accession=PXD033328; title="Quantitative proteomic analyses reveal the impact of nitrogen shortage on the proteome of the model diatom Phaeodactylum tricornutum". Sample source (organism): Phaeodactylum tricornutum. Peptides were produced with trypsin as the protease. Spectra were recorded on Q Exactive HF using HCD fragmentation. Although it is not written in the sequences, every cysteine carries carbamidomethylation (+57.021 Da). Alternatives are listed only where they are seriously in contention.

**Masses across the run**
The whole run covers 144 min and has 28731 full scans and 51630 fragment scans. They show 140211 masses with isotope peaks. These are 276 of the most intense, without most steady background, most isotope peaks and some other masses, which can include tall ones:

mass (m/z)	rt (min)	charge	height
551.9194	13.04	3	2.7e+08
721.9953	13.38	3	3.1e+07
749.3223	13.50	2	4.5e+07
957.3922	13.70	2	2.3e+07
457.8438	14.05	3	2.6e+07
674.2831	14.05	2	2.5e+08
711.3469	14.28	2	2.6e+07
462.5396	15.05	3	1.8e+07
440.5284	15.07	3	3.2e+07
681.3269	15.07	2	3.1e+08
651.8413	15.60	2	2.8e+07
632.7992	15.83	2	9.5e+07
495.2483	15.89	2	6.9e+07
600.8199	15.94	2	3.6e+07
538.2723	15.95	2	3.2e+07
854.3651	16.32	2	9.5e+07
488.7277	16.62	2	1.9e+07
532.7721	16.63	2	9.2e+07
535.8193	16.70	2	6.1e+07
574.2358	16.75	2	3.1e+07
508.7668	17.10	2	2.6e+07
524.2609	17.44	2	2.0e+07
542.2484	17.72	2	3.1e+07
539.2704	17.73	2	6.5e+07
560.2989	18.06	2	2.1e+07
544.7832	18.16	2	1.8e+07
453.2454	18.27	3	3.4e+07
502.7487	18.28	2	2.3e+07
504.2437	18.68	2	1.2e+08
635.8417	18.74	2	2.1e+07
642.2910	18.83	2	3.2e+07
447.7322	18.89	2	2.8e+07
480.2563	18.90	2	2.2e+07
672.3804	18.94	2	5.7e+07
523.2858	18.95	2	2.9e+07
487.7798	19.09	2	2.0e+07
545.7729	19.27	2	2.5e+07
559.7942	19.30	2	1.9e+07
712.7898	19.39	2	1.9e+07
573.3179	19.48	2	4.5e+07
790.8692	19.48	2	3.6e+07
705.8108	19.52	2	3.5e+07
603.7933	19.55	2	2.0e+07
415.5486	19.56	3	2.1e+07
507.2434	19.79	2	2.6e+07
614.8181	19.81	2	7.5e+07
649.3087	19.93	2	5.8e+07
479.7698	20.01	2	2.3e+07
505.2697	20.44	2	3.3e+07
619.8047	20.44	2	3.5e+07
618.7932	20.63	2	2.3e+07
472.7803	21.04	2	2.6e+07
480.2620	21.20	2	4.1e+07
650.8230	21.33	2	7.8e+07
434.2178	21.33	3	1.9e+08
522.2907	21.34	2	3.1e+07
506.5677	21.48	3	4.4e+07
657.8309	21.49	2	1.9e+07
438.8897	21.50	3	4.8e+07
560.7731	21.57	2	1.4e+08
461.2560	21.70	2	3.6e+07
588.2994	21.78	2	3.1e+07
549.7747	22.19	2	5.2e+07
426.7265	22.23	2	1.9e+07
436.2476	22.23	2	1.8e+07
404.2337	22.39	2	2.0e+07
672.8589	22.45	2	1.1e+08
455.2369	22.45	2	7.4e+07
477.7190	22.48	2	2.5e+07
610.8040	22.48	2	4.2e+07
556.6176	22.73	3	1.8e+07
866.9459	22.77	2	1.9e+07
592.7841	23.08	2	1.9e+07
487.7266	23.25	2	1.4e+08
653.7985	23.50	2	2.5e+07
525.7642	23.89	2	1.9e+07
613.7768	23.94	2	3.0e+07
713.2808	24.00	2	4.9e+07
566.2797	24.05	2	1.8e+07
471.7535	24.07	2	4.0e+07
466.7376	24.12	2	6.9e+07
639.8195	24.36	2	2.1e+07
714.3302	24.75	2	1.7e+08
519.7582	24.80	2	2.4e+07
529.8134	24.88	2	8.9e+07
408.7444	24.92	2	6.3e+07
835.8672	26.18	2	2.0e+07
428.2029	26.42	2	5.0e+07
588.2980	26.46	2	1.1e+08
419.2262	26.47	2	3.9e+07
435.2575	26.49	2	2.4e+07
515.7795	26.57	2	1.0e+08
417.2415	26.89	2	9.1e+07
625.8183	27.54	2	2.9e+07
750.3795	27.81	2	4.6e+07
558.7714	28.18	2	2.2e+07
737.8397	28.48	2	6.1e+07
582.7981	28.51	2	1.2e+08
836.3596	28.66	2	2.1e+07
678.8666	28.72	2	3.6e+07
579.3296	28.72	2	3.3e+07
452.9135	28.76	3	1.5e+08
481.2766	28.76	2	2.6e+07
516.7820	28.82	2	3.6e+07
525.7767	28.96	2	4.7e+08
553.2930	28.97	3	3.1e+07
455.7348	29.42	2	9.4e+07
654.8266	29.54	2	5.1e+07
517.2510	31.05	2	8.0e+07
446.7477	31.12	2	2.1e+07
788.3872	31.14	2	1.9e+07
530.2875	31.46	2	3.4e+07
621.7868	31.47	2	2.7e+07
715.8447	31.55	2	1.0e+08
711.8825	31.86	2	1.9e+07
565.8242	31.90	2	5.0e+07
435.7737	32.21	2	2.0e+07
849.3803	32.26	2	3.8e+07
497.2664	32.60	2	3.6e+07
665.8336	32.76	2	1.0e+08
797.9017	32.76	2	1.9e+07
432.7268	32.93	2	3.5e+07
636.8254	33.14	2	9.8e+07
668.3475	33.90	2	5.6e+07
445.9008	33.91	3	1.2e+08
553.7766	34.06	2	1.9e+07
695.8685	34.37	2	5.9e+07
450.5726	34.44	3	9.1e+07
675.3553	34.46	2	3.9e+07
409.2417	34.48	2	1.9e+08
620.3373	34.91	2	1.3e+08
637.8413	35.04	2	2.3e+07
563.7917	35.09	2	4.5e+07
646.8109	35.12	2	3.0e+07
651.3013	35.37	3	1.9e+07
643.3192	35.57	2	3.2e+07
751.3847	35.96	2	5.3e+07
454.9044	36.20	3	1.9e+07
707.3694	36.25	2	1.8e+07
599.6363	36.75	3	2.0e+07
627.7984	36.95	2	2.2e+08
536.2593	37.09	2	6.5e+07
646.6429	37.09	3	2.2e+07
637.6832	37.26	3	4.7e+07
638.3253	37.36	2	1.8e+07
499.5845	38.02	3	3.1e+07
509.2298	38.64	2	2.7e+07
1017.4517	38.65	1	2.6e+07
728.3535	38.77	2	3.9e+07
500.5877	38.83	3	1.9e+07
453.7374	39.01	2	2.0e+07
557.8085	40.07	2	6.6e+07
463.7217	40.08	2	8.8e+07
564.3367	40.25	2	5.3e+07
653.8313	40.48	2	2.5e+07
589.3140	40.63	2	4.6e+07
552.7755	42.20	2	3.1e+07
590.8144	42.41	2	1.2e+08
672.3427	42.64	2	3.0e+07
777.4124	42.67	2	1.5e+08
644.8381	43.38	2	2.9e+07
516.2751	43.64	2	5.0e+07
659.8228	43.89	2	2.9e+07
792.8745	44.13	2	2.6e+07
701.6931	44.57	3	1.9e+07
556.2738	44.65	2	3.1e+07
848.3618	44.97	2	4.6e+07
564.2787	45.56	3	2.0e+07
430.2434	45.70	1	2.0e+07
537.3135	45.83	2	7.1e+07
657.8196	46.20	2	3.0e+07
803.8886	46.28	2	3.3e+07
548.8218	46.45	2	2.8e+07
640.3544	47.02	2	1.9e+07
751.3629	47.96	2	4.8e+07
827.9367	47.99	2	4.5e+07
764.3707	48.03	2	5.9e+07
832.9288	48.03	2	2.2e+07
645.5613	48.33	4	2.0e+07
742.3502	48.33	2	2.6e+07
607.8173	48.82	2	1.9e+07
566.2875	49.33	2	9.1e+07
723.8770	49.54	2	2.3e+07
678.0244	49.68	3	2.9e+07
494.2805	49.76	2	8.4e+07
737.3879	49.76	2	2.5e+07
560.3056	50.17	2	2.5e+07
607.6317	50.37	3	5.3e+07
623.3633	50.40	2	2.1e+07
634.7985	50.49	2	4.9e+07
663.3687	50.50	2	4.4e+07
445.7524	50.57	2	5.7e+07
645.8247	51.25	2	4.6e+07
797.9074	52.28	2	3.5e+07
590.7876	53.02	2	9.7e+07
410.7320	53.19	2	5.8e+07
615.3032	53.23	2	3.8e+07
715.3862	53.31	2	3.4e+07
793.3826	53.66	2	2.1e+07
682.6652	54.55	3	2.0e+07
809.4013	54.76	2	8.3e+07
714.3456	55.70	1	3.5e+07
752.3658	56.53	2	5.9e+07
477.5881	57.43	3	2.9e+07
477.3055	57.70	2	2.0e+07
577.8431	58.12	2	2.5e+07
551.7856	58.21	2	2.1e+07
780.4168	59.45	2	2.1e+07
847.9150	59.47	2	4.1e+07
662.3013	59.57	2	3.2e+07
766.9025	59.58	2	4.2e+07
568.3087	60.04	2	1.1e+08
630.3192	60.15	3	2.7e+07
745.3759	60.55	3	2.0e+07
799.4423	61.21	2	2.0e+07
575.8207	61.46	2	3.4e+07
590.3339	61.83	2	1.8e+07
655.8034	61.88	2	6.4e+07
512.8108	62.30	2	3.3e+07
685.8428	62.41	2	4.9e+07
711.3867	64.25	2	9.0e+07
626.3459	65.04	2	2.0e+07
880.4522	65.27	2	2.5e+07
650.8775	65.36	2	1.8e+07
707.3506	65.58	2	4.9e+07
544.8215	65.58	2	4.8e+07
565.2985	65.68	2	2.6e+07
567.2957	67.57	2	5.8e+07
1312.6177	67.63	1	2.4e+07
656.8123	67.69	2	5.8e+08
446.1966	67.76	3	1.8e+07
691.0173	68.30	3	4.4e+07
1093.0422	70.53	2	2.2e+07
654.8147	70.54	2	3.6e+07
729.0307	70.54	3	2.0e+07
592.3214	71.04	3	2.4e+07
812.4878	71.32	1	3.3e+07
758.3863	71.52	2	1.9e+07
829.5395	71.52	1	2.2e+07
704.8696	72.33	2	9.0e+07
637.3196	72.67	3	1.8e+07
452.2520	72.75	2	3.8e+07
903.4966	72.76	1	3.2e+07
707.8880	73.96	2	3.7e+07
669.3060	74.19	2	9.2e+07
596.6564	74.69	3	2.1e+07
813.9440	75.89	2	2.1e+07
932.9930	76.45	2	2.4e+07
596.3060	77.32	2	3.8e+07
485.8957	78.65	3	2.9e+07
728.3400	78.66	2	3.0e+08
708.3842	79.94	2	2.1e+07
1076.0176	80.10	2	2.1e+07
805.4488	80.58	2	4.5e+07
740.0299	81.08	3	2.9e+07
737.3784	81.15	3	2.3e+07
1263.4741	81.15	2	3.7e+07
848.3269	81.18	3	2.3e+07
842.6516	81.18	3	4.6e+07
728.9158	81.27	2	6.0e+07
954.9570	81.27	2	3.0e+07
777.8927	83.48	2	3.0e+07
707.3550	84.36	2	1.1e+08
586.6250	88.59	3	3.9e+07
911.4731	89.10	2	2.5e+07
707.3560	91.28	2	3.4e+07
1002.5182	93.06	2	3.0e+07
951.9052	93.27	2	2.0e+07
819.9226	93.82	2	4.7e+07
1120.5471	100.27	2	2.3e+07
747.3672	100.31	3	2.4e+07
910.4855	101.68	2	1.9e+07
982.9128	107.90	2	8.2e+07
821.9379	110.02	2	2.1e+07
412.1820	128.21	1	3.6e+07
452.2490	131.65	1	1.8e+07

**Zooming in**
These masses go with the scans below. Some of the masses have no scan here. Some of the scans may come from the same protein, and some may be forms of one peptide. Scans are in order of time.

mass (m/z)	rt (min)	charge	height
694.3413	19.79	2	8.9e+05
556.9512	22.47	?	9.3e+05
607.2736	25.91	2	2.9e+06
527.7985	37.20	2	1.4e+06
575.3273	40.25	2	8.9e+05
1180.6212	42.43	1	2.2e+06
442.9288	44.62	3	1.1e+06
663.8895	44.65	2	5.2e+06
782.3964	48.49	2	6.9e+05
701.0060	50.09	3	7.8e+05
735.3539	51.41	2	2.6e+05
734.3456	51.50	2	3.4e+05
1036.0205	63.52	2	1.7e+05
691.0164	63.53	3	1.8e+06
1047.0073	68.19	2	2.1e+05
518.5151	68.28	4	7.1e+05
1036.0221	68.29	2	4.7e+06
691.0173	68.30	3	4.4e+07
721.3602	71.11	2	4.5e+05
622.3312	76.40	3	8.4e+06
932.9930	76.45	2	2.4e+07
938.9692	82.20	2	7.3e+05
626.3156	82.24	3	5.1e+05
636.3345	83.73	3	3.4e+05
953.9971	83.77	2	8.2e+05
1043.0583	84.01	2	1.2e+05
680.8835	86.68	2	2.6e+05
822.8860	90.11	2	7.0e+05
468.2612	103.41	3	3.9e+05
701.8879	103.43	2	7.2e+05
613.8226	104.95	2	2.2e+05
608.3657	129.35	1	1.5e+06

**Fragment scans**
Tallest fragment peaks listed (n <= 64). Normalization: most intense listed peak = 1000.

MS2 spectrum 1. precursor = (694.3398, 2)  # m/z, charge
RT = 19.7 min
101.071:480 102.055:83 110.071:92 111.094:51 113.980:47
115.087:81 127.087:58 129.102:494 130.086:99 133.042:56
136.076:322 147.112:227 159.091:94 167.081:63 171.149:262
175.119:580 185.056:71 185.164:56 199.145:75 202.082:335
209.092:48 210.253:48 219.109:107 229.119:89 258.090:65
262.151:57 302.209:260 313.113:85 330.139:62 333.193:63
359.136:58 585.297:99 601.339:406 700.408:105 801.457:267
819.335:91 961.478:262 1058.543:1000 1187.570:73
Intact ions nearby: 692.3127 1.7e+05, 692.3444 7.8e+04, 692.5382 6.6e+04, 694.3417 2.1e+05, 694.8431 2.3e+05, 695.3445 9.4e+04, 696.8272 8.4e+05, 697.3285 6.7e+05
Peak annotations:
y1 +R	175.119
y5	601.339
y6 +V	700.408
y7 +T	801.457
y8 +C	961.478
y9 +P	1058.543
b2 +SN	202.082
b3 +Q	330.139
y10-NH3^2	585.297
b2-NH3	185.056
b3-NH3	313.113
PC internal	258.090
PCT internal	359.136
imm(Q)	101.071
imm(C(cam))	133.042
Hits: {"SNQPCTVANLQR": 0.99}
From: Transaldolase (PTTT1_LOCUS9817, A0A8J9SGQ8)

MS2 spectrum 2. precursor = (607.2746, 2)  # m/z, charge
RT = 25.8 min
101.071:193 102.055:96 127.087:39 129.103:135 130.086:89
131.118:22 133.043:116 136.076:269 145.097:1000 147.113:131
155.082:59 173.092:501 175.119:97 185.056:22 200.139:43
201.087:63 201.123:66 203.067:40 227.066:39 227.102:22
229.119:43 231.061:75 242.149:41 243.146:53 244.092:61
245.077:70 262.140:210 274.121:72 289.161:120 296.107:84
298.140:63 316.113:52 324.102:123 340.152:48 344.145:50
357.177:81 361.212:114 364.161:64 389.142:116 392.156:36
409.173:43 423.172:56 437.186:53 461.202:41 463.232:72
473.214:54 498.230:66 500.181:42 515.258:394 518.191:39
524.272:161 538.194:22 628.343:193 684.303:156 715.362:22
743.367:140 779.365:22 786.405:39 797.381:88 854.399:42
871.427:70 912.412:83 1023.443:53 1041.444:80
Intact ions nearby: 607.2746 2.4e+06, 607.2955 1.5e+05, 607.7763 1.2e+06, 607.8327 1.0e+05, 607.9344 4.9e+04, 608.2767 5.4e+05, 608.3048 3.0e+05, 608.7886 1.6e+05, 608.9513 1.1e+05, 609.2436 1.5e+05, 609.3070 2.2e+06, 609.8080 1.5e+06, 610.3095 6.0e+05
Peak annotations:
y1 +K	147.113
y2 +D	262.140
y3 +V	361.212
y4 +Y	524.272
y5 +C	684.303
y6 +L	797.381
y7 +D	912.412
b2 +TA	173.092
y1-H2O	129.103
y1-NH3	130.086
y8-H2O	1023.443
b2-H2O	155.082
a2	145.097
AE internal	201.087
DL-CO internal	201.123
ED-H2O internal	227.066
DL internal	229.119
ED internal	245.077
LC internal	274.121
CY-CO internal	296.107
AED internal	316.113
CY internal	324.102
CYV internal	423.172
LCY internal	437.186
EDLC internal	518.191
CYVD internal	538.194
imm(E)	102.055
imm(C(cam))	133.043
imm(Y)	136.076
Hits: {"TAEDLCYVDK": 0.99}
From: Oxidoreductase FAD/NAD(P)-binding domain-containing protein (PTTT1_LOCUS20174, A0A8J9SUX6)

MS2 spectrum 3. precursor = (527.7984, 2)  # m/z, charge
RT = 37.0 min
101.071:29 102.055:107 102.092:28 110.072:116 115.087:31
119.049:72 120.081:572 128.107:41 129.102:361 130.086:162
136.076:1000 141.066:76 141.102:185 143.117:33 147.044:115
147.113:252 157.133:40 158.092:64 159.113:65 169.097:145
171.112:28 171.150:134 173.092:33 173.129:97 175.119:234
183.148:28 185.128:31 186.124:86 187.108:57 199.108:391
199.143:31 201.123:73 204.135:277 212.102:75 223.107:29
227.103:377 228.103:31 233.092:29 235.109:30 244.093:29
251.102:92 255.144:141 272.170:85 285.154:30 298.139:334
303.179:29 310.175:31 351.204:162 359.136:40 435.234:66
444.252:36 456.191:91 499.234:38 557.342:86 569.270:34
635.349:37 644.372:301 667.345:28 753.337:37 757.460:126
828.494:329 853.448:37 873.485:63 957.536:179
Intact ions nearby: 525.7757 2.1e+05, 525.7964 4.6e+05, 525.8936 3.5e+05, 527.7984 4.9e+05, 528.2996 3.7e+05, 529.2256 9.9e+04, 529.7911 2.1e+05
Peak annotations:
y1 +R	175.119
y2 +P	272.170
y4 +AT	444.252
y5 +L	557.342
y6 +S	644.372
y7 +L	757.460
y8 +A	828.494
y9 +E	957.536
b2 +PE	227.103
b3 +A	298.139
y1-NH3	158.092
y2-NH3	255.144
a2	199.108
imm(E)	102.055
Hits: {"PEALSLATPR": 0.99}
From: Photosystem II extrinsic protein V (psbV, A0T0C6)

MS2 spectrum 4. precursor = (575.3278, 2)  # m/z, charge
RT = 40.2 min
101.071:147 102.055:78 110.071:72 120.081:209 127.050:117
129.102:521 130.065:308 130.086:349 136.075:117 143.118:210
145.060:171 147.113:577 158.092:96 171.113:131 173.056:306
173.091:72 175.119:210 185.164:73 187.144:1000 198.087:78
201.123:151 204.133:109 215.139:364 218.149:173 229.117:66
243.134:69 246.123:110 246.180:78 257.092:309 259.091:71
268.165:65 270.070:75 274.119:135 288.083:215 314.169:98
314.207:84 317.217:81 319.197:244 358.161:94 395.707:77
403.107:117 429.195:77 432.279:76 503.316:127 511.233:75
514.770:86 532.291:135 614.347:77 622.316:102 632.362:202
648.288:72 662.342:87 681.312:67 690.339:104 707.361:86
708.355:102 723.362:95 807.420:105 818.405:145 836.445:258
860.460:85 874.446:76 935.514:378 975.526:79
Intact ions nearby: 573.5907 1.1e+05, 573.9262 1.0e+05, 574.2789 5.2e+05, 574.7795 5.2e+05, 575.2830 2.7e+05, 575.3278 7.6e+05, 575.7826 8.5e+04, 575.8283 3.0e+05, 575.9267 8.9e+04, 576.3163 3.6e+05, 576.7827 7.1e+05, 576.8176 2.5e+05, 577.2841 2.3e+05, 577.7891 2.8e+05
Peak annotations:
y1 +K	147.113
y2 +V	246.180
y5 +PE[Cation:Na]Q	622.316
y6 +T	723.362
y7 +L	836.445
y8 +V	935.514
b2 +TI	215.139
b3 +V	314.207
y1-H2O	129.102
y1-NH3	130.086
a2	187.144
imm(Q)	101.071
Hits: {"TIVLTPEQVK, carrying a sodium ion in place of a proton (+21.982 Da) at an undetermined site": 0.90}
From: Photosystem II extrinsic protein V (psbV, A0T0C6)

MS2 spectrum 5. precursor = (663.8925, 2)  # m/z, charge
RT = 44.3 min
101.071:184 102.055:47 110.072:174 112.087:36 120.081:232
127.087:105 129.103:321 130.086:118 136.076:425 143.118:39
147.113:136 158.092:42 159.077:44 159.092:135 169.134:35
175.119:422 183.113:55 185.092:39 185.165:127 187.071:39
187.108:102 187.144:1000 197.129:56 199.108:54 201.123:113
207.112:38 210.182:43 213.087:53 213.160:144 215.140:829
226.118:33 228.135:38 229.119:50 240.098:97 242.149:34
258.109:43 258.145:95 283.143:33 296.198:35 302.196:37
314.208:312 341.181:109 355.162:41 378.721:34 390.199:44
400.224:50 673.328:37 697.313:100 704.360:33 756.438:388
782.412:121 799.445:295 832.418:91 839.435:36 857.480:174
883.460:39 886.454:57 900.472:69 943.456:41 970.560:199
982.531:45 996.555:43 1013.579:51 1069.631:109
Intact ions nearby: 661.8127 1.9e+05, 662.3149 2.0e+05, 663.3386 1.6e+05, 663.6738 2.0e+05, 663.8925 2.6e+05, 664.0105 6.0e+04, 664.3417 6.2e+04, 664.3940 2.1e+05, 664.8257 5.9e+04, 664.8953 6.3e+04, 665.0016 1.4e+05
Compared with scan 4, the neutral mass is about 177.13 Da heavier. The peaks in common include scan 4's b2 and b3. Moved by the same mass: that scan's y5 to 799.445 (y6 here), y7 to 1013.579 (y8 here).
Peak annotations:
y1 +R	175.119
y6	799.445
y6^2	400.224
y8 +LT	1013.579
b2 +TI	215.140
b3 +V	314.208
y1-NH3	158.092
y6-NH3	782.412
y7-NH3	883.460
y8-NH3	996.555
b2-H2O	197.129
b3-H2O	296.198
a2	187.144
IV-CO internal	185.165
TP internal	199.108
IV internal	213.160
QV internal	228.135
EQ-H2O internal	240.098
EQ internal	258.109
PEQ internal	355.162
imm(Q)	101.071
imm(E)	102.055
imm(R-NH3)	112.087
Hits: {"TIVLTPEQVK[Carbamyl]R": 0.70}
From: Photosystem II extrinsic protein V (psbV, A0T0C6), if the peptide is right

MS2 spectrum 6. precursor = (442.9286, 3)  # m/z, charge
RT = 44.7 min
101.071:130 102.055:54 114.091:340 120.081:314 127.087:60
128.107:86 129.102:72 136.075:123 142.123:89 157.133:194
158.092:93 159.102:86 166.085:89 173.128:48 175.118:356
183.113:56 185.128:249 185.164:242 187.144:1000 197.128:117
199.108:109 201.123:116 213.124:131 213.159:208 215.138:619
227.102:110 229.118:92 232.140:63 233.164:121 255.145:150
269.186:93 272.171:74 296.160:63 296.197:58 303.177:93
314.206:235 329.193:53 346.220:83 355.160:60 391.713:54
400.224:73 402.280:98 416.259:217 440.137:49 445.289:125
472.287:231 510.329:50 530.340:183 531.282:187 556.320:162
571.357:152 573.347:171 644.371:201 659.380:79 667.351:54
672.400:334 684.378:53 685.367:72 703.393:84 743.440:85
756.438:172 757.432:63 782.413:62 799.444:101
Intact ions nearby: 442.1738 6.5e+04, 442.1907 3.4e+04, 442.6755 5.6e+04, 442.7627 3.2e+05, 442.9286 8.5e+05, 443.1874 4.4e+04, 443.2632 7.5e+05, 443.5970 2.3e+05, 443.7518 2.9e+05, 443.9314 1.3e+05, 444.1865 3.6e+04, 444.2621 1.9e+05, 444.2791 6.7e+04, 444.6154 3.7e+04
Against scan 4, the neutral mass is about 177.12 Da heavier. Recurring here: that scan's b2 and b3. Shifted by that mass: that scan's y5 to 799.444 (y6 here).
Peak annotations:
y1 +R	175.118
y2 +K[Carbamyl]	346.220
y3 +V	445.289
y4 +Q	573.347
y6 +PE	799.444
y6^2	400.224
b2 +TI	215.138
b3 +V	314.206
y1-NH3	158.092
y2-NH3	329.193
y4-NH3	556.320
y5-H2O	684.378
y5-NH3	685.367
y6-NH3	782.413
y6-NH3^2	391.713
b2-H2O	197.128
b3-H2O	296.197
b5-H2O	510.329
a2	187.144
PEQ internal	355.160
imm(Q)	101.071
imm(E)	102.055
Hits: {"TIVLTPEQVK[Carbamyl]R": 0.90}
From: Photosystem II extrinsic protein V (psbV, A0T0C6)

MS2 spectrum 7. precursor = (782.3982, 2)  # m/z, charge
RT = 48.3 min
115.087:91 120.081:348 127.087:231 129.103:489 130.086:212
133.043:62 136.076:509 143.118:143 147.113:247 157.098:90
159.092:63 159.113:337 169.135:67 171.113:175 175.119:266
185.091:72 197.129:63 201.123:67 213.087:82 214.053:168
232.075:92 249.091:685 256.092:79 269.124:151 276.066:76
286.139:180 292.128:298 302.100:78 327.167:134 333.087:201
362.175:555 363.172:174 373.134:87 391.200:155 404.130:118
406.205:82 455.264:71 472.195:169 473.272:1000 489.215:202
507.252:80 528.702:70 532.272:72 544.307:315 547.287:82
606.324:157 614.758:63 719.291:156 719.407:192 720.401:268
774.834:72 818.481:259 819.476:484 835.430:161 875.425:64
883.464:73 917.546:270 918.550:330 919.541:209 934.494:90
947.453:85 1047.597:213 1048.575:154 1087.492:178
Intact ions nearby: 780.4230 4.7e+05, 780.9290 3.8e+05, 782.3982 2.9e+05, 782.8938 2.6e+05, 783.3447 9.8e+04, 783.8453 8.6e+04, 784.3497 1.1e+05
Peak annotations:
y1 +K	147.113
y5	473.272
y6 +A	544.307
y8 +YQ	835.430
y9 +V	934.494
y10 +L	1047.597
b2 +AC	232.075
b4 +DG	404.130
y1-H2O	129.103
y1-NH3	130.086
y2-NH3	201.123
y5-H2O	455.264
DGI internal	286.139
APGT internal	327.167
CDG internal	333.087
VYQ internal	391.200
imm(C(cam))	133.043
imm(Y)	136.076
Hits: {"ACDGILVYQAPGTAK": 0.99}
From: PsbP C-terminal domain-containing protein (PTTT1_LOCUS26453, A0A8J9S6I7)

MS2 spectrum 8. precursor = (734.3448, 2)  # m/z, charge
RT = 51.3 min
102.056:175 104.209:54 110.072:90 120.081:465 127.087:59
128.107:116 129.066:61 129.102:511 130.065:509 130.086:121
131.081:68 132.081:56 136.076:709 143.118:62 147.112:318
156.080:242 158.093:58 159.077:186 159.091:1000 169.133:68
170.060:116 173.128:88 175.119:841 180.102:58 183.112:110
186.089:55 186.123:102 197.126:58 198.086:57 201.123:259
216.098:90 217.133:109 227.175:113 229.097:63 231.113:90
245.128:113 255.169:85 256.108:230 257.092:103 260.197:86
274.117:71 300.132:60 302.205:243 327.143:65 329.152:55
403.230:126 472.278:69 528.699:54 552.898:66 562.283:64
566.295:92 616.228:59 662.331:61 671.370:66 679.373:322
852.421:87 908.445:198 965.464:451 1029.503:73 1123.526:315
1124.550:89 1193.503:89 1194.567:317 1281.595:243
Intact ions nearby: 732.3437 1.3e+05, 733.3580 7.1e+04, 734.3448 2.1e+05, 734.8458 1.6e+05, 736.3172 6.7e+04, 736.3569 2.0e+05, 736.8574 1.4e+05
Peak annotations:
y1 +R	175.119
y3 +LD	403.230
y4 +Y	566.295
y5 +L	679.373
y8 +GGD	908.445
y9 +G	965.464
y11 +GT	1123.526
y11^2	562.283
y12 +A	1194.567
y13 +S	1281.595
b2 +WS	274.117
y1-NH3	158.093
b2-H2O	256.108
b3-H2O	327.143
AG internal	129.066
SA-CO internal	131.081
SA internal	159.077
SAG-H2O internal	198.086
SAG internal	216.098
imm(Y)	136.076
imm(W)	159.091
Hits: {"WSAGTGGGDLYLDR": 0.99}
From: PsbP C-terminal domain-containing protein (PTTT1_LOCUS26453, A0A8J9S6I7)

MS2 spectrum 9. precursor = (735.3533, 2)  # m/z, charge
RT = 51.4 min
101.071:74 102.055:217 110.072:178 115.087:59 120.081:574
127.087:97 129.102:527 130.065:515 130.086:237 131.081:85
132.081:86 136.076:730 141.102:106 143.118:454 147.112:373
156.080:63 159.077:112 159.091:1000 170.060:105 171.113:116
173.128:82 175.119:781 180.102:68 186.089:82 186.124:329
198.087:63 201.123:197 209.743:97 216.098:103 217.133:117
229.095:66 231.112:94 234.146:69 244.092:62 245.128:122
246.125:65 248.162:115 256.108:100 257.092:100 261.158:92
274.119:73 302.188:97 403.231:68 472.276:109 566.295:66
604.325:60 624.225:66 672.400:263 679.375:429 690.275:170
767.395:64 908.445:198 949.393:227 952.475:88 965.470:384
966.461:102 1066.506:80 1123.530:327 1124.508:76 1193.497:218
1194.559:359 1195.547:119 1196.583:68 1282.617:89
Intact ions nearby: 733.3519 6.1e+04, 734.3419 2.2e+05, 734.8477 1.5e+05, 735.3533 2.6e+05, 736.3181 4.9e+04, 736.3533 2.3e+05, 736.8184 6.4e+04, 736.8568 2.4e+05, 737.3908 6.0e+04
Peak annotations:
y1 +R	175.119
y3 +LD	403.231
y4 +Y	566.295
y5 +L	679.375
y8 +GGD	908.445
y9 +G	965.470
y10 +T	1066.506
y11 +G	1123.530
y12 +A	1194.559
b2 +WS	274.119
b2-H2O	256.108
a2	246.125
SAG-H2O internal	198.087
SAG internal	216.098
imm(Y)	136.076
imm(W)	159.091
Hits: {"WSAGTGGGDLYLDR with an M+2 precursor": 0.99}
From: PsbP C-terminal domain-containing protein (PTTT1_LOCUS26453, A0A8J9S6I7)

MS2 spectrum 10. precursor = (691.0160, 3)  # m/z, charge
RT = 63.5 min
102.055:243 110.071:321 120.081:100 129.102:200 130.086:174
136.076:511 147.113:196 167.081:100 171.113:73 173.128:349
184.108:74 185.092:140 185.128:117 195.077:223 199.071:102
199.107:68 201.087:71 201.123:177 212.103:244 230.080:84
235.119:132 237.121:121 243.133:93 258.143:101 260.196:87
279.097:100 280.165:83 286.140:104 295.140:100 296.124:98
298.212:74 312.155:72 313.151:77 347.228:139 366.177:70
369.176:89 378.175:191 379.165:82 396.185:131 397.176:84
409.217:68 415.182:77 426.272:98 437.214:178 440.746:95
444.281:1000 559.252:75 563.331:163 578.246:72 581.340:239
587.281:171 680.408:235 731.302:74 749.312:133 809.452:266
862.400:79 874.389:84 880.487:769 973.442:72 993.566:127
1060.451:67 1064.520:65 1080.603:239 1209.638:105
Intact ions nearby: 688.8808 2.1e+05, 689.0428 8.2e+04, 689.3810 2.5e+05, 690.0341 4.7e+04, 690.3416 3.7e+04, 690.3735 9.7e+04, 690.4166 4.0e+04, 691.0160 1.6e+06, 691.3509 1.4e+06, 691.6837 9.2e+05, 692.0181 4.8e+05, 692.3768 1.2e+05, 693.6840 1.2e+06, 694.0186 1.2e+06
Peak annotations:
y1 +K	147.113
y2 +I	260.196
y3 +S	347.228
y4 +P	444.281
y5 +H	581.340
y6 +V	680.408
y7 +E	809.452
y8 +A	880.487
y8^2	440.746
y9 +I	993.566
y10 +S	1080.603
y11 +E	1209.638
b2 +NP	212.103
b3 +T	313.151
b7	749.312
b8 +L	862.400
y1-H2O	129.102
y1-NH3	130.086
y4-H2O	426.272
y5-H2O	563.331
b2-NH3	195.077
b3-H2O	295.140
b3-NH3	296.124
b4-H2O	396.185
b4-NH3	397.176
b5-H2O	559.252
b7-H2O	731.302
b10-H2O	1060.451
a2	184.108
PS-H2O internal	167.081
GL internal	171.113
SI-CO internal	173.128
PS internal	185.092
IA internal	185.128
PT internal	199.107
AE internal	201.087
SI internal	201.123
HP internal	235.119
LE internal	243.133
YD internal	279.097
DGL internal	286.140
EVH internal	366.177
DGLE internal	415.182
AEVH internal	437.214
PTTYD internal	578.246
imm(E)	102.055
imm(H)	110.071
imm(Y)	136.076
Hits: {"NPTTYDGLESIAEVHPSIK": 0.95}
From: Photosystem II extrinsic protein V (psbV, A0T0C6)

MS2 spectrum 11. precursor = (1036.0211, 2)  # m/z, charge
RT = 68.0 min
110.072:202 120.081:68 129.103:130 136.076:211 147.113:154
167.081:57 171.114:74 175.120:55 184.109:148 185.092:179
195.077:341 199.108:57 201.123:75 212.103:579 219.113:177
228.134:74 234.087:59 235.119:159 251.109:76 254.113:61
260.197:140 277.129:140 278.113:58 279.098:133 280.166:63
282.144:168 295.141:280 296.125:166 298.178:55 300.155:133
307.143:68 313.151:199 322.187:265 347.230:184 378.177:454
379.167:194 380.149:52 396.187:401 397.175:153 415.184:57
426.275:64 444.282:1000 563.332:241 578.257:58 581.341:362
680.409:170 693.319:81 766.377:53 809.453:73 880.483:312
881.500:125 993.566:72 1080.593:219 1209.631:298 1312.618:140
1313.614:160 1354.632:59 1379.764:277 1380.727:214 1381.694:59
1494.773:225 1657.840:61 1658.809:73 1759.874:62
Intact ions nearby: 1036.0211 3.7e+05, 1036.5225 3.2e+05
Same neutral mass as scan 10, at another charge, but 5 min later. Recurring here: that scan's y4, y5, y6, y7, y8, y9, y10 and y11.
Peak annotations:
y1 +K	147.113
y2 +I	260.197
y3 +S	347.230
y4 +P	444.282
y5 +H	581.341
y6 +V	680.409
y7 +E	809.453
y8 +A	880.483
y9 +I	993.566
y10 +S	1080.593
y11 +E	1209.631
y13 +GL	1379.764
y14 +D	1494.773
y15 +Y	1657.840
b2 +NP	212.103
b3 +T	313.151
y1-H2O	129.103
y4-H2O	426.275
y5-H2O	563.332
b2-NH3	195.077
b3-H2O	295.141
b3-NH3	296.125
b4-H2O	396.187
b4-NH3	397.175
a2	184.109
PS-H2O internal	167.081
GL internal	171.114
PS internal	185.092
PT internal	199.108
SI internal	201.123
HP internal	235.119
YD internal	279.098
PSI-H2O internal	280.166
PTT-H2O internal	282.144
PSI internal	298.178
PTT internal	300.155
DGLE internal	415.184
imm(H)	110.072
imm(Y)	136.076
Hits: {"NPTTYDGLESIAEVHPSIK": 0.99}
From: Photosystem II extrinsic protein V (psbV, A0T0C6)

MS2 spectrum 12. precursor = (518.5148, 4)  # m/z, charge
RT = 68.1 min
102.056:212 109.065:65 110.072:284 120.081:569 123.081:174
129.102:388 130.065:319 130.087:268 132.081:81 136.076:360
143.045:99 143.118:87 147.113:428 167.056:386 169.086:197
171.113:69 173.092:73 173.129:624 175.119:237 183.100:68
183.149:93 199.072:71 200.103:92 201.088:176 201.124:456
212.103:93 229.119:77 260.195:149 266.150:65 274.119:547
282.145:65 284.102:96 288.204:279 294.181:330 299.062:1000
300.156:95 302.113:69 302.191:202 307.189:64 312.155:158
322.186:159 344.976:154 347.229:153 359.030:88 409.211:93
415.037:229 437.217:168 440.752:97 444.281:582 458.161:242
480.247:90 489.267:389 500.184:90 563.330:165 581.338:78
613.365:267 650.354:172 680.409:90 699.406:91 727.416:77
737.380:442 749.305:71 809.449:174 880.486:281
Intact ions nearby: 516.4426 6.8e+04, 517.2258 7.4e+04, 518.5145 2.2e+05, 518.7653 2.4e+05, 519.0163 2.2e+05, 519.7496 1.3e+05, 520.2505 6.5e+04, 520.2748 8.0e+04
The same neutral mass as scan 11, in a different charge state and at about the same time. Shared peaks include that scan's y1, y2, y3, y4, y5, y6, y7 and y8.
Peak annotations:
y1 +K	147.113
y2 +I	260.195
y3 +S	347.229
y4 +P	444.281
y5 +H	581.338
y6 +V	680.409
y7 +E	809.449
y8 +A	880.486
y8^2	440.752
b2 +NP	212.103
b7	749.305
y1-H2O	129.102
y1-NH3	130.087
y5-H2O	563.330
PTT-H2O internal	282.145
PTT internal	300.156
AEVH internal	437.217
imm(E)	102.056
imm(H)	110.072
imm(Y)	136.076
Hits: {"NPTTYDGLESIAEVHPSIK": 0.99}
From: Photosystem II extrinsic protein V (psbV, A0T0C6)

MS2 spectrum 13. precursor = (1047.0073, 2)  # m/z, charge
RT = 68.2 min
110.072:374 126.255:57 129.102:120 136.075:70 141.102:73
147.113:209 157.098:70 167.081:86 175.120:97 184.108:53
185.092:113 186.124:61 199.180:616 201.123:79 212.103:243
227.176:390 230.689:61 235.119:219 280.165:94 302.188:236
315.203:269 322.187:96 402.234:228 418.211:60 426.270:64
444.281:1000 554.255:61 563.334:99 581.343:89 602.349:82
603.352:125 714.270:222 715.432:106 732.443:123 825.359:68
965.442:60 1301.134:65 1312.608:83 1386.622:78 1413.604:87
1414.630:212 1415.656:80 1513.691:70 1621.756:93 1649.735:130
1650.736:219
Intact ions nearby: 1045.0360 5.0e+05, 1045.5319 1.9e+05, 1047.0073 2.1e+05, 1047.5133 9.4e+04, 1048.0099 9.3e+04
Peak annotations:
y1 +K	147.113
y4 +PSI	444.281
y5 +H	581.343
b2 +NP	212.103
b6	714.270
b13	1413.604
b15 +VH	1649.735
b15^2	825.359
y1-H2O	129.102
y4-H2O	426.270
y5-H2O	563.334
b18-NH3^2	965.442
a2	184.108
imm(H)	110.072
imm(Y)	136.075
b15 13C	1650.736
Hits: {"NPTTYDGLESIAEVHPSIK with a sodium ion in place of a proton (+21.982 Da) (unlocalised)": 0.40}
From: Photosystem II extrinsic protein V (psbV, A0T0C6), if the peptide is right

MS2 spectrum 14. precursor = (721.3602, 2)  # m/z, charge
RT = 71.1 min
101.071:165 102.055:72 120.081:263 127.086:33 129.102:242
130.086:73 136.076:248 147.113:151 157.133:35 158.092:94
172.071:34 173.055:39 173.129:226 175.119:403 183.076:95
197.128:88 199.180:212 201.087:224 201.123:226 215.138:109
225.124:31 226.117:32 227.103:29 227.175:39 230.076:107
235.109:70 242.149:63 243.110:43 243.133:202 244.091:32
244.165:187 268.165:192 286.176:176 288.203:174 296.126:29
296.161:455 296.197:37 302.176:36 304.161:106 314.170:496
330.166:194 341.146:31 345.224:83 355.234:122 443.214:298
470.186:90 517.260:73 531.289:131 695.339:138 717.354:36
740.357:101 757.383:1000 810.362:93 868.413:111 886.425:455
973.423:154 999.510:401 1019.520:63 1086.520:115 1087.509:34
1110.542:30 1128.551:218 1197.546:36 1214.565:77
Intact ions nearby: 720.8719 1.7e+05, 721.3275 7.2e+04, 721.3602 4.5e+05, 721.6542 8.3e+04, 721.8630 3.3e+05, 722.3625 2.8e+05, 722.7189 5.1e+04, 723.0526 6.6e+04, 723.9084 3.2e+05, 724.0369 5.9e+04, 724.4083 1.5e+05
Peak annotations:
y1 +R	175.119
y2 +L	288.203
y4 +NE	531.289
y6 +PE	757.383
y7 +E	886.425
y8 +I	999.510
y9 +E	1128.551
b2 +[Acetyl]-AS	201.087
b3 +L	314.170
b4 +E	443.214
y1-NH3	158.092
y6-NH3	740.357
y7-H2O	868.413
y9-H2O	1110.542
b2-H2O	183.076
b3-H2O	296.161
a3	286.176
SL-CO internal	173.129
SL internal	201.123
LE-CO internal	215.138
LE-H2O internal	225.124
EP internal	227.103
LE internal	243.133
EN internal	244.091
SLE internal	330.166
PEN internal	341.146
EPEN internal	470.186
imm(E)	102.055
Hits: {"[Acetyl]-ASLEIEPENELR": 0.99}
From: MSP domain-containing protein (PHATRDRAFT_48918, B7G8V3)

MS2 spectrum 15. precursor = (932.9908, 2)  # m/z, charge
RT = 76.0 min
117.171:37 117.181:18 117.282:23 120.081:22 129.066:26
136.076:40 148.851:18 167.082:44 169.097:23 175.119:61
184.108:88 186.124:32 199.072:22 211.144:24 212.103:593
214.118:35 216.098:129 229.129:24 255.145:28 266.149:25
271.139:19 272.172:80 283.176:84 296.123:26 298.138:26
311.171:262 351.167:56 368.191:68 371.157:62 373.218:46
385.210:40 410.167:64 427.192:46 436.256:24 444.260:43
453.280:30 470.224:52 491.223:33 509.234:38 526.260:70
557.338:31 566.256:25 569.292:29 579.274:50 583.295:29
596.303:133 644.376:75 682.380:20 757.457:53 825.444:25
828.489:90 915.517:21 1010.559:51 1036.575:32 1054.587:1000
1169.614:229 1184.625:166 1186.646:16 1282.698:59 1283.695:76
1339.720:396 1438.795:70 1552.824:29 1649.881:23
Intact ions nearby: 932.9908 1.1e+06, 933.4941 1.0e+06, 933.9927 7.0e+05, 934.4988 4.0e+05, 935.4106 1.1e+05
Against scan 3, this peptide measures about 810.38 Da heavier. Recurring here: scan 3's y1, y2, y4, y5, y6, y7 and y8.
Peak annotations:
y1 +R	175.119
y2 +P	272.172
y3 +T	373.218
y4 +A	444.260
y5 +L	557.338
y6 +S	644.376
y7 +L	757.457
y8 +A	828.489
y10 +PE	1054.587
y11 +D	1169.614
y12 +L	1282.698
y13 +G	1339.720
y14 +V	1438.795
y15 +N	1552.824
y16 +P	1649.881
y16^2	825.444
b2 +TN	216.098
b4 +PN	427.192
b5 +V	526.260
y2-NH3	255.145
y10-H2O	1036.575
b2-NH3	199.072
b3-NH3	296.123
b4-NH3	410.167
b5-NH3	509.234
b6-NH3	566.256
NP-CO internal	184.108
NV-CO internal	186.124
NP internal	212.103
NV internal	214.118
NVG internal	271.139
PEA internal	298.138
PNV internal	311.171
PNVG internal	368.191
VGLD internal	385.210
PNVGLD internal	596.303
y12 13C	1283.695
Hits: {"TNPNVGLDPEALSLATPR": 0.99}
From: Photosystem II extrinsic protein V (psbV, A0T0C6)

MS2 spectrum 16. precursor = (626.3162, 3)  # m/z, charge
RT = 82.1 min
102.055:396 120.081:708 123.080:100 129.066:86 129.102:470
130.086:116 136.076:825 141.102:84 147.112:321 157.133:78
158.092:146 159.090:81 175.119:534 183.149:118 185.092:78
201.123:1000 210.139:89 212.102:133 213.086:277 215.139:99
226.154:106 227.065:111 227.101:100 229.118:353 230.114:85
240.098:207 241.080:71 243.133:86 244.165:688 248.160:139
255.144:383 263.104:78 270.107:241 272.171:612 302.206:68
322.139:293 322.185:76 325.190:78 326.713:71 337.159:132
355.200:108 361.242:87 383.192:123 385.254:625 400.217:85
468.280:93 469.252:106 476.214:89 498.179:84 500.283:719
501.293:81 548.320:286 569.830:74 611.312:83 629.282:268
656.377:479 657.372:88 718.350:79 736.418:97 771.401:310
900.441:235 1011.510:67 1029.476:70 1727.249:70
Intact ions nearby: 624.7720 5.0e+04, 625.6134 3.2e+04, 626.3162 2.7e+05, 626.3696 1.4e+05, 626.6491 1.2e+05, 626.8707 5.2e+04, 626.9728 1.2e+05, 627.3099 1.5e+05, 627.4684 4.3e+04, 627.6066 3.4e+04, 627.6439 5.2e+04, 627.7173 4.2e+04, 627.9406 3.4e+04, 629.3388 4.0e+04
Peak annotations:
y1 +R	175.119
y2 +P	272.171
y3 +I	385.254
y4 +D	500.283
y6 +GV	656.377
y7 +D	771.401
y8 +E	900.441
y9 +E	1029.476
b3 +TGY	322.139
y1-NH3	158.092
y2-NH3	255.144
imm(E)	102.055
imm(Y)	136.076
Hits: {"TGYIQTALEEDGVDIPR": 0.99}
From: Oxidoreductase FAD/NAD(P)-binding domain-containing protein (PTTT1_LOCUS20174, A0A8J9SUX6)

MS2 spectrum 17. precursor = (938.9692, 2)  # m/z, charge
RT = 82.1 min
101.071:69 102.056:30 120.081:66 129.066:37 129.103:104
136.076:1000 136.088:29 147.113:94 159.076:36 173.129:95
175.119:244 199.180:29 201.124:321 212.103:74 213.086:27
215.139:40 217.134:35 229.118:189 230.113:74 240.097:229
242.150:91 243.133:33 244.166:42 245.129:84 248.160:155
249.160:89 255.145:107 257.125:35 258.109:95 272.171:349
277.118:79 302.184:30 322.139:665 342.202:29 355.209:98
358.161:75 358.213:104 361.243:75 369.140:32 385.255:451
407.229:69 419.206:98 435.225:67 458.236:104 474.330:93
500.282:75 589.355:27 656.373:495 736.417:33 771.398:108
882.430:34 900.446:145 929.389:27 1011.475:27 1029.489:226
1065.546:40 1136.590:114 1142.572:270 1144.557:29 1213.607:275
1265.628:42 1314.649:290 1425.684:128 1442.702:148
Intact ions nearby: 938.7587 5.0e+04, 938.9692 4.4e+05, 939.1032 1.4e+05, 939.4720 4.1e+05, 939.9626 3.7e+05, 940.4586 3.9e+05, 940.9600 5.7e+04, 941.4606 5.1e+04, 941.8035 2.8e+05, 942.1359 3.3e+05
The same neutral mass as scan 16, in a different charge state and at about the same time. The peaks in common include scan 16's y1, y2, y3, y4, y6, y7, y8 and y9.
Peak annotations:
y1 +R	175.119
y2 +P	272.171
y3 +I	385.255
y4 +D	500.282
y6 +GV	656.373
y7 +D	771.398
y8 +E	900.446
y9 +E	1029.489
y10 +L	1142.572
y11 +A	1213.607
y12 +T	1314.649
y13 +Q	1442.702
b2 +TG	159.076
b3 +Y	322.139
b4 +I	435.225
y2-NH3	255.145
y8-H2O	882.430
y9-H2O	1011.475
y13-NH3	1425.684
a4	407.229
QT-H2O internal	212.103
LE-CO internal	215.139
QT internal	230.113
IQ internal	242.150
LE internal	243.133
imm(Q)	101.071
imm(E)	102.056
imm(Y)	136.076
Hits: {"TGYIQTALEEDGVDIPR": 0.99}
From: Oxidoreductase FAD/NAD(P)-binding domain-containing protein (PTTT1_LOCUS20174, A0A8J9SUX6)
Likely interfering peptide: DLEQQEANNTFDLLTK [z=2] - y1 147.113, b2 229.118, y2 248.160, b3 358.161, y3 361.243, y4 474.330, y5 589.355, y10 1136.590, y11 1265.628

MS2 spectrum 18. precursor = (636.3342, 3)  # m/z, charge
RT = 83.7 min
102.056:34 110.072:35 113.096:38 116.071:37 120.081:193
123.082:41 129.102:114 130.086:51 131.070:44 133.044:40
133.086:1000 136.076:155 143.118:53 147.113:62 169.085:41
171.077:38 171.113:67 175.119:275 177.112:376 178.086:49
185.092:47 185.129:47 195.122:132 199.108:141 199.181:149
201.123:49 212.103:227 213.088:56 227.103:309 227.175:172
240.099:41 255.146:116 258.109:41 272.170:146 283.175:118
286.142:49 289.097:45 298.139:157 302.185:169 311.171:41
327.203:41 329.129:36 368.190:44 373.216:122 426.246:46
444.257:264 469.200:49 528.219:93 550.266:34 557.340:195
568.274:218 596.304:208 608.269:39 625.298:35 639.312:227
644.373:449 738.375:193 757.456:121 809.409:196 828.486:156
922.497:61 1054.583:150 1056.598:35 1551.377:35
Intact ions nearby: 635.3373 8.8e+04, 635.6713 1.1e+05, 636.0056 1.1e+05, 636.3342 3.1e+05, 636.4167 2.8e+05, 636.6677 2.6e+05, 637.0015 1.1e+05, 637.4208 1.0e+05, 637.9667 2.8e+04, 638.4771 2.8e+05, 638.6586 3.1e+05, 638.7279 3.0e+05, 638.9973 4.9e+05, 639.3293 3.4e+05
Against scan 15, the neutral mass is about 42.01 Da heavier. Shared peaks include scan 15's y2, y3, y4, y5, y6, y7, y8 and y10. Moved by the same mass: scan 15's b2 to 258.109, b4 to 469.200, b5 to 568.274.
Peak annotations:
y1 +R	175.119
y2 +P	272.170
y3 +T	373.216
y4 +A	444.257
y5 +L	557.340
y6 +S	644.373
y7 +L	757.456
y8 +A	828.486
y10 +PE	1054.583
b2 +[Acetyl]-TN	258.109
b4 +PN	469.200
b5 +V	568.274
b6 +G	625.298
b7 +L	738.375
y2-NH3	255.146
y4-H2O	426.246
b2-H2O	240.099
b5-H2O	550.266
b6-NH3	608.269
a1	116.071
PEA internal	298.139
PNV internal	311.171
PNVG internal	368.190
PNVGLD internal	596.304
imm(E)	102.056
Hits: {"[Acetyl]-TNPNVGLDPEALSLATPR": 0.85}
From: Photosystem II extrinsic protein V (psbV, A0T0C6)

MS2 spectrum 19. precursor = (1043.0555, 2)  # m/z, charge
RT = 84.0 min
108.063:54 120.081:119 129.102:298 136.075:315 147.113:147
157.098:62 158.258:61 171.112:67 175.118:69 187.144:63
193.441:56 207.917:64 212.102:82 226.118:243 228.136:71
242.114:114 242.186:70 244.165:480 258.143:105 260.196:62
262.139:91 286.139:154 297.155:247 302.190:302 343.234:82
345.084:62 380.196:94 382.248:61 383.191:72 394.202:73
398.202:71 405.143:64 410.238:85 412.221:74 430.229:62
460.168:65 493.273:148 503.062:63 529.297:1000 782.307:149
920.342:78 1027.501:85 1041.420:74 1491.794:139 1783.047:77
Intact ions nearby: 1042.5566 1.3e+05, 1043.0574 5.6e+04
Peak annotations:
y1 +K	147.113
y2 +D	262.139
b5	430.229
b6 +V	529.297
y1-H2O	129.102
b3-H2O	242.114
b5-H2O	412.221
GLD internal	286.139
PQA internal	297.155
PGLD internal	383.191
PQAL internal	410.238
Hits: {"ASTIGVPQALSM[Oxidation]AQAIPGLDK with an M+1 precursor": 0.60}
From: PsbP C-terminal domain-containing protein (PTTT1_LOCUS26453, A0A8J9S6I7), if the peptide is right

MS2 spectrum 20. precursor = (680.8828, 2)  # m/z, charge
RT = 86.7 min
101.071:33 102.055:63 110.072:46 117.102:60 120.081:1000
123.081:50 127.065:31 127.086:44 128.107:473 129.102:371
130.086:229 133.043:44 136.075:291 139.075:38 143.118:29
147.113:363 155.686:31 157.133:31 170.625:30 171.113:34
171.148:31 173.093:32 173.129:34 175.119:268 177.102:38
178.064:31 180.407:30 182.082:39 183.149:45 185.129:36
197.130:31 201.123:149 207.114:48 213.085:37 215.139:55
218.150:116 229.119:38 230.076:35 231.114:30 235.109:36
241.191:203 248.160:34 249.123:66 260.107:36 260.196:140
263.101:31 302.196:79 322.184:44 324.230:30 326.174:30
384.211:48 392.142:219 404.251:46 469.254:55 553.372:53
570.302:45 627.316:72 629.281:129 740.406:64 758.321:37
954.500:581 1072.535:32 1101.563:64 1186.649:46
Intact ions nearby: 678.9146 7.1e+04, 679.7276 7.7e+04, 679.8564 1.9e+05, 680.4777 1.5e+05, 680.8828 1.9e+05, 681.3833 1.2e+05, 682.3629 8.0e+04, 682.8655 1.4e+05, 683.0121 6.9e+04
Peak annotations:
y1 +K	147.113
y2 +L	260.196
b5	570.302
b6 +G	627.316
b7 +L	740.406
b9 +VD	954.500
b10 +F	1101.563
y1-H2O	129.102
y1-NH3	130.086
y11-H2O	1186.649
imm(F)	120.081
Hits: {"RDNIAGLVDFLK": 0.99}
From: Photosystem II extrinsic protein V (psbV, A0T0C6)

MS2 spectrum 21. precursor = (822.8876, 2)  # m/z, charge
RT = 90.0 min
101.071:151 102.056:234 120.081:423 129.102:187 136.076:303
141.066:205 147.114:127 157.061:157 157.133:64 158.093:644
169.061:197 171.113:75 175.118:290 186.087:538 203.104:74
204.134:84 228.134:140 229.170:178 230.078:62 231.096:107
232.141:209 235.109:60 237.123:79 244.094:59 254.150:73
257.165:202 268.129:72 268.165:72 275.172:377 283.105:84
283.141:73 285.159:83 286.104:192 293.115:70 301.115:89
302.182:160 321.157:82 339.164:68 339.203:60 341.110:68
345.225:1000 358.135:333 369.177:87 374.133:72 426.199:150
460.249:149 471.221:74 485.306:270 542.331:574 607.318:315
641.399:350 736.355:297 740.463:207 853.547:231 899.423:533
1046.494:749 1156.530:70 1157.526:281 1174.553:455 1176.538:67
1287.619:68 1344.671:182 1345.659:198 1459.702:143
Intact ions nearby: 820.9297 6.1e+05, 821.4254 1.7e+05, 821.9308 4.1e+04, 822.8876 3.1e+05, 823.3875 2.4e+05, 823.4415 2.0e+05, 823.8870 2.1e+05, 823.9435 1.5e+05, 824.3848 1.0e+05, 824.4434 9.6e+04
Peak annotations:
y1 +R	175.118
y2 +G	232.141
y3 +L	345.225
y4 +D	460.249
y5 +F	607.318
y6 +E	736.355
y7 +Y	899.423
y8 +F	1046.494
y9 +Q	1174.553
y10 +L	1287.619
y11 +G	1344.671
y12 +D	1459.702
b2 +NA	186.087
b3 +D	301.115
b4 +G	358.135
b5 +L	471.221
y9-H2O	1156.530
y9-NH3	1157.526
b2-NH3	169.061
b3-H2O	283.105
b4-NH3	341.110
a2	158.093
GL internal	171.113
ADG internal	244.094
YE internal	293.115
imm(Q)	101.071
imm(E)	102.056
imm(F)	120.081
imm(Y)	136.076
Hits: {"NADGLQFYEFDLGR": 0.99}
From: PsbP C-terminal domain-containing protein (PTTT1_LOCUS26453, A0A8J9S6I7)

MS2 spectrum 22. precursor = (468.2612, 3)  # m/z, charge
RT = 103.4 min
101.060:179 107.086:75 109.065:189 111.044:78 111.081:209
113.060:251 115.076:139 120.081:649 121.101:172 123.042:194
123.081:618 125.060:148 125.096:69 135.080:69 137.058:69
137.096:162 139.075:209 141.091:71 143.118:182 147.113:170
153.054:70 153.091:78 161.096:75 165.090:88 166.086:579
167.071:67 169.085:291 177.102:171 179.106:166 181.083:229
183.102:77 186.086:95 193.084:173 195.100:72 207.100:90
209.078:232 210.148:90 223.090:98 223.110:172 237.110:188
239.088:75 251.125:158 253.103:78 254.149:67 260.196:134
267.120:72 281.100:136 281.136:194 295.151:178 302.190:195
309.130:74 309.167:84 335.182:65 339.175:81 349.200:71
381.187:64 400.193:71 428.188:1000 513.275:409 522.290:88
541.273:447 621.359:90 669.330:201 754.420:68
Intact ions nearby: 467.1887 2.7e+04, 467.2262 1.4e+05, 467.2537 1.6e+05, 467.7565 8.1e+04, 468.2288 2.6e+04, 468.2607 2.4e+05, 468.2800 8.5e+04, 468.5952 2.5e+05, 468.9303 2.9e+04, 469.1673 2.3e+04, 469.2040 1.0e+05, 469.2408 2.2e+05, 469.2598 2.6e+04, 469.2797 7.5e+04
Relative to scan 20, this peptide measures about 42.01 Da heavier. Recurring here: that scan's y1 and y2. Shifted by that mass: scan 20's b6 to 669.330.
Peak annotations:
y1 +K	147.113
y2 +L	260.196
y4 +DF	522.290
y5 +V	621.359
b3 +[Acetyl]-RDN	428.188
b4 +I	541.273
b6 +AG	669.330
a3	400.193
a4	513.275
imm(F)	120.081
Hits: {"[Acetyl]-RDNIAGLVDFLK": 0.85}
From: Photosystem II extrinsic protein V (psbV, A0T0C6)

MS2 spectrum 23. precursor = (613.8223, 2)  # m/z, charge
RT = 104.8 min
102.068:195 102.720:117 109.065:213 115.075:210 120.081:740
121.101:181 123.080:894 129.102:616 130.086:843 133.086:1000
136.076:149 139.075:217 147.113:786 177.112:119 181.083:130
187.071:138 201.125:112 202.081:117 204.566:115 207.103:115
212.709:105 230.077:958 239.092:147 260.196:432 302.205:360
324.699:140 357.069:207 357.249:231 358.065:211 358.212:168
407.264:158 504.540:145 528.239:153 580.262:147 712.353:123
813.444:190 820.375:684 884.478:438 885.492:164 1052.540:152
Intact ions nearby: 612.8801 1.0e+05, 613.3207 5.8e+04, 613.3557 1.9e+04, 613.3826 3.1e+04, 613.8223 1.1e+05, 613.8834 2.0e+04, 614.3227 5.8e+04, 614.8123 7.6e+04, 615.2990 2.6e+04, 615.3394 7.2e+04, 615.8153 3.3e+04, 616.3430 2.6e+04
Compared with scan 20, this peptide measures about 134.12 Da lighter. Shared peaks include scan 20's y1 and y2. Shifted by that mass: that scan's b9 to 820.375 (b8 here).
Peak annotations:
y1 +K	147.113
y2 +L	260.196
y3 +F	407.264
y7	813.444
y8 +A	884.478
b2 +DN	230.077
b8	820.375
y1-H2O	129.102
y1-NH3	130.086
a2	202.081
imm(F)	120.081
Hits: {"DNIAGLVDFLK and a sodium ion in place of a proton (+21.982 Da), position not fixed by the fragments": 0.90}
From: Photosystem II extrinsic protein V (psbV, A0T0C6)

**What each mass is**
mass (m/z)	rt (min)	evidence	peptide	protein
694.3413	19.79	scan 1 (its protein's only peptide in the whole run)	SNQPCTVANLQR	Transaldolase (A0A8J9SGQ8) (rests on one peptide)
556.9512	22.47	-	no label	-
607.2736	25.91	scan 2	TAEDLCYVDK	Oxidoreductase FAD/NAD(P)-binding domain-containing protein (A0A8J9SUX6)
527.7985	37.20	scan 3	PEALSLATPR	psbV
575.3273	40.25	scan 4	TIVLTPEQVK + a sodium ion in place of a proton (+21.982 Da) (site open)	psbV
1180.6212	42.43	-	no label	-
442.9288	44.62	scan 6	TIVLTPEQVK[Carbamyl]R	psbV
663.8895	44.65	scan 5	TIVLTPEQVK[Carbamyl]R (uncertain)	psbV, if the peptide is right
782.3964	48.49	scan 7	ACDGILVYQAPGTAK	PsbP C-terminal domain-containing protein (A0A8J9S6I7)
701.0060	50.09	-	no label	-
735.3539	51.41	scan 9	WSAGTGGGDLYLDR with an M+2 precursor	PsbP C-terminal domain-containing protein (A0A8J9S6I7)
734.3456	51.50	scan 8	WSAGTGGGDLYLDR	PsbP C-terminal domain-containing protein (A0A8J9S6I7)
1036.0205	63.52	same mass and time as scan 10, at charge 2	NPTTYDGLESIAEVHPSIK	psbV
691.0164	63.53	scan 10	NPTTYDGLESIAEVHPSIK	psbV
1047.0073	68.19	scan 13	NPTTYDGLESIAEVHPSIK, carrying a sodium ion in place of a proton (+21.982 Da) at an undetermined site (only a guess)	psbV, if the peptide is right
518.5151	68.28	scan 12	NPTTYDGLESIAEVHPSIK	psbV
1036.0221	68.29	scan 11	NPTTYDGLESIAEVHPSIK	psbV
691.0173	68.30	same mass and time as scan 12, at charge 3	NPTTYDGLESIAEVHPSIK	psbV
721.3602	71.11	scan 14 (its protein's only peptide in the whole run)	[Acetyl]-ASLEIEPENELR	MSP domain-containing protein (B7G8V3) (rests on one peptide)
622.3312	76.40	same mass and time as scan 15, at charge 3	TNPNVGLDPEALSLATPR	psbV
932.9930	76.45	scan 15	TNPNVGLDPEALSLATPR	psbV
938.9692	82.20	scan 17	TGYIQTALEEDGVDIPR	Oxidoreductase FAD/NAD(P)-binding domain-containing protein (A0A8J9SUX6)
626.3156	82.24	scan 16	TGYIQTALEEDGVDIPR	Oxidoreductase FAD/NAD(P)-binding domain-containing protein (A0A8J9SUX6)
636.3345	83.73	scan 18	[Acetyl]-TNPNVGLDPEALSLATPR	psbV
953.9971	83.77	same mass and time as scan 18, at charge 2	[Acetyl]-TNPNVGLDPEALSLATPR	psbV
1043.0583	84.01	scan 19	ASTIGVPQALSM[Oxidation]AQAIPGLDK with an M+1 precursor (uncertain)	PsbP C-terminal domain-containing protein (A0A8J9S6I7), if the peptide is right
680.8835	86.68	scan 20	RDNIAGLVDFLK	psbV
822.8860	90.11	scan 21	NADGLQFYEFDLGR	PsbP C-terminal domain-containing protein (A0A8J9S6I7)
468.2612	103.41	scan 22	[Acetyl]-RDNIAGLVDFLK	psbV
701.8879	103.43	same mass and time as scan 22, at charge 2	[Acetyl]-RDNIAGLVDFLK	psbV
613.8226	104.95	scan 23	DNIAGLVDFLK, carrying a sodium ion in place of a proton (+21.982 Da) at an undetermined site	psbV
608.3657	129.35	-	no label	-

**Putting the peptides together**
- Scans 2, 16 and 17: 2 peptides of Oxidoreductase FAD/NAD(P)-binding domain-containing protein (PTTT1_LOCUS20174, A0A8J9SUX6). These scans cover residues 163-172 and 199-215 of its 249 residues.
- Scans 3, 4, 6, 10, 11, 12, 15, 18, 20, 22 and 23: 7 peptides of Photosystem II extrinsic protein V (psbV, A0T0C6). These scans cover residues 44-54 and 74-122 of its 163 residues. Scans 5 and 13 may belong here too.
- Scans 7, 8, 9 and 21: 3 peptides of PsbP C-terminal domain-containing protein (PTTT1_LOCUS26453, A0A8J9S6I7). These scans cover residues 146-159, 167-181 and 219-232 of its 298 residues. Scan 19 may belong here too.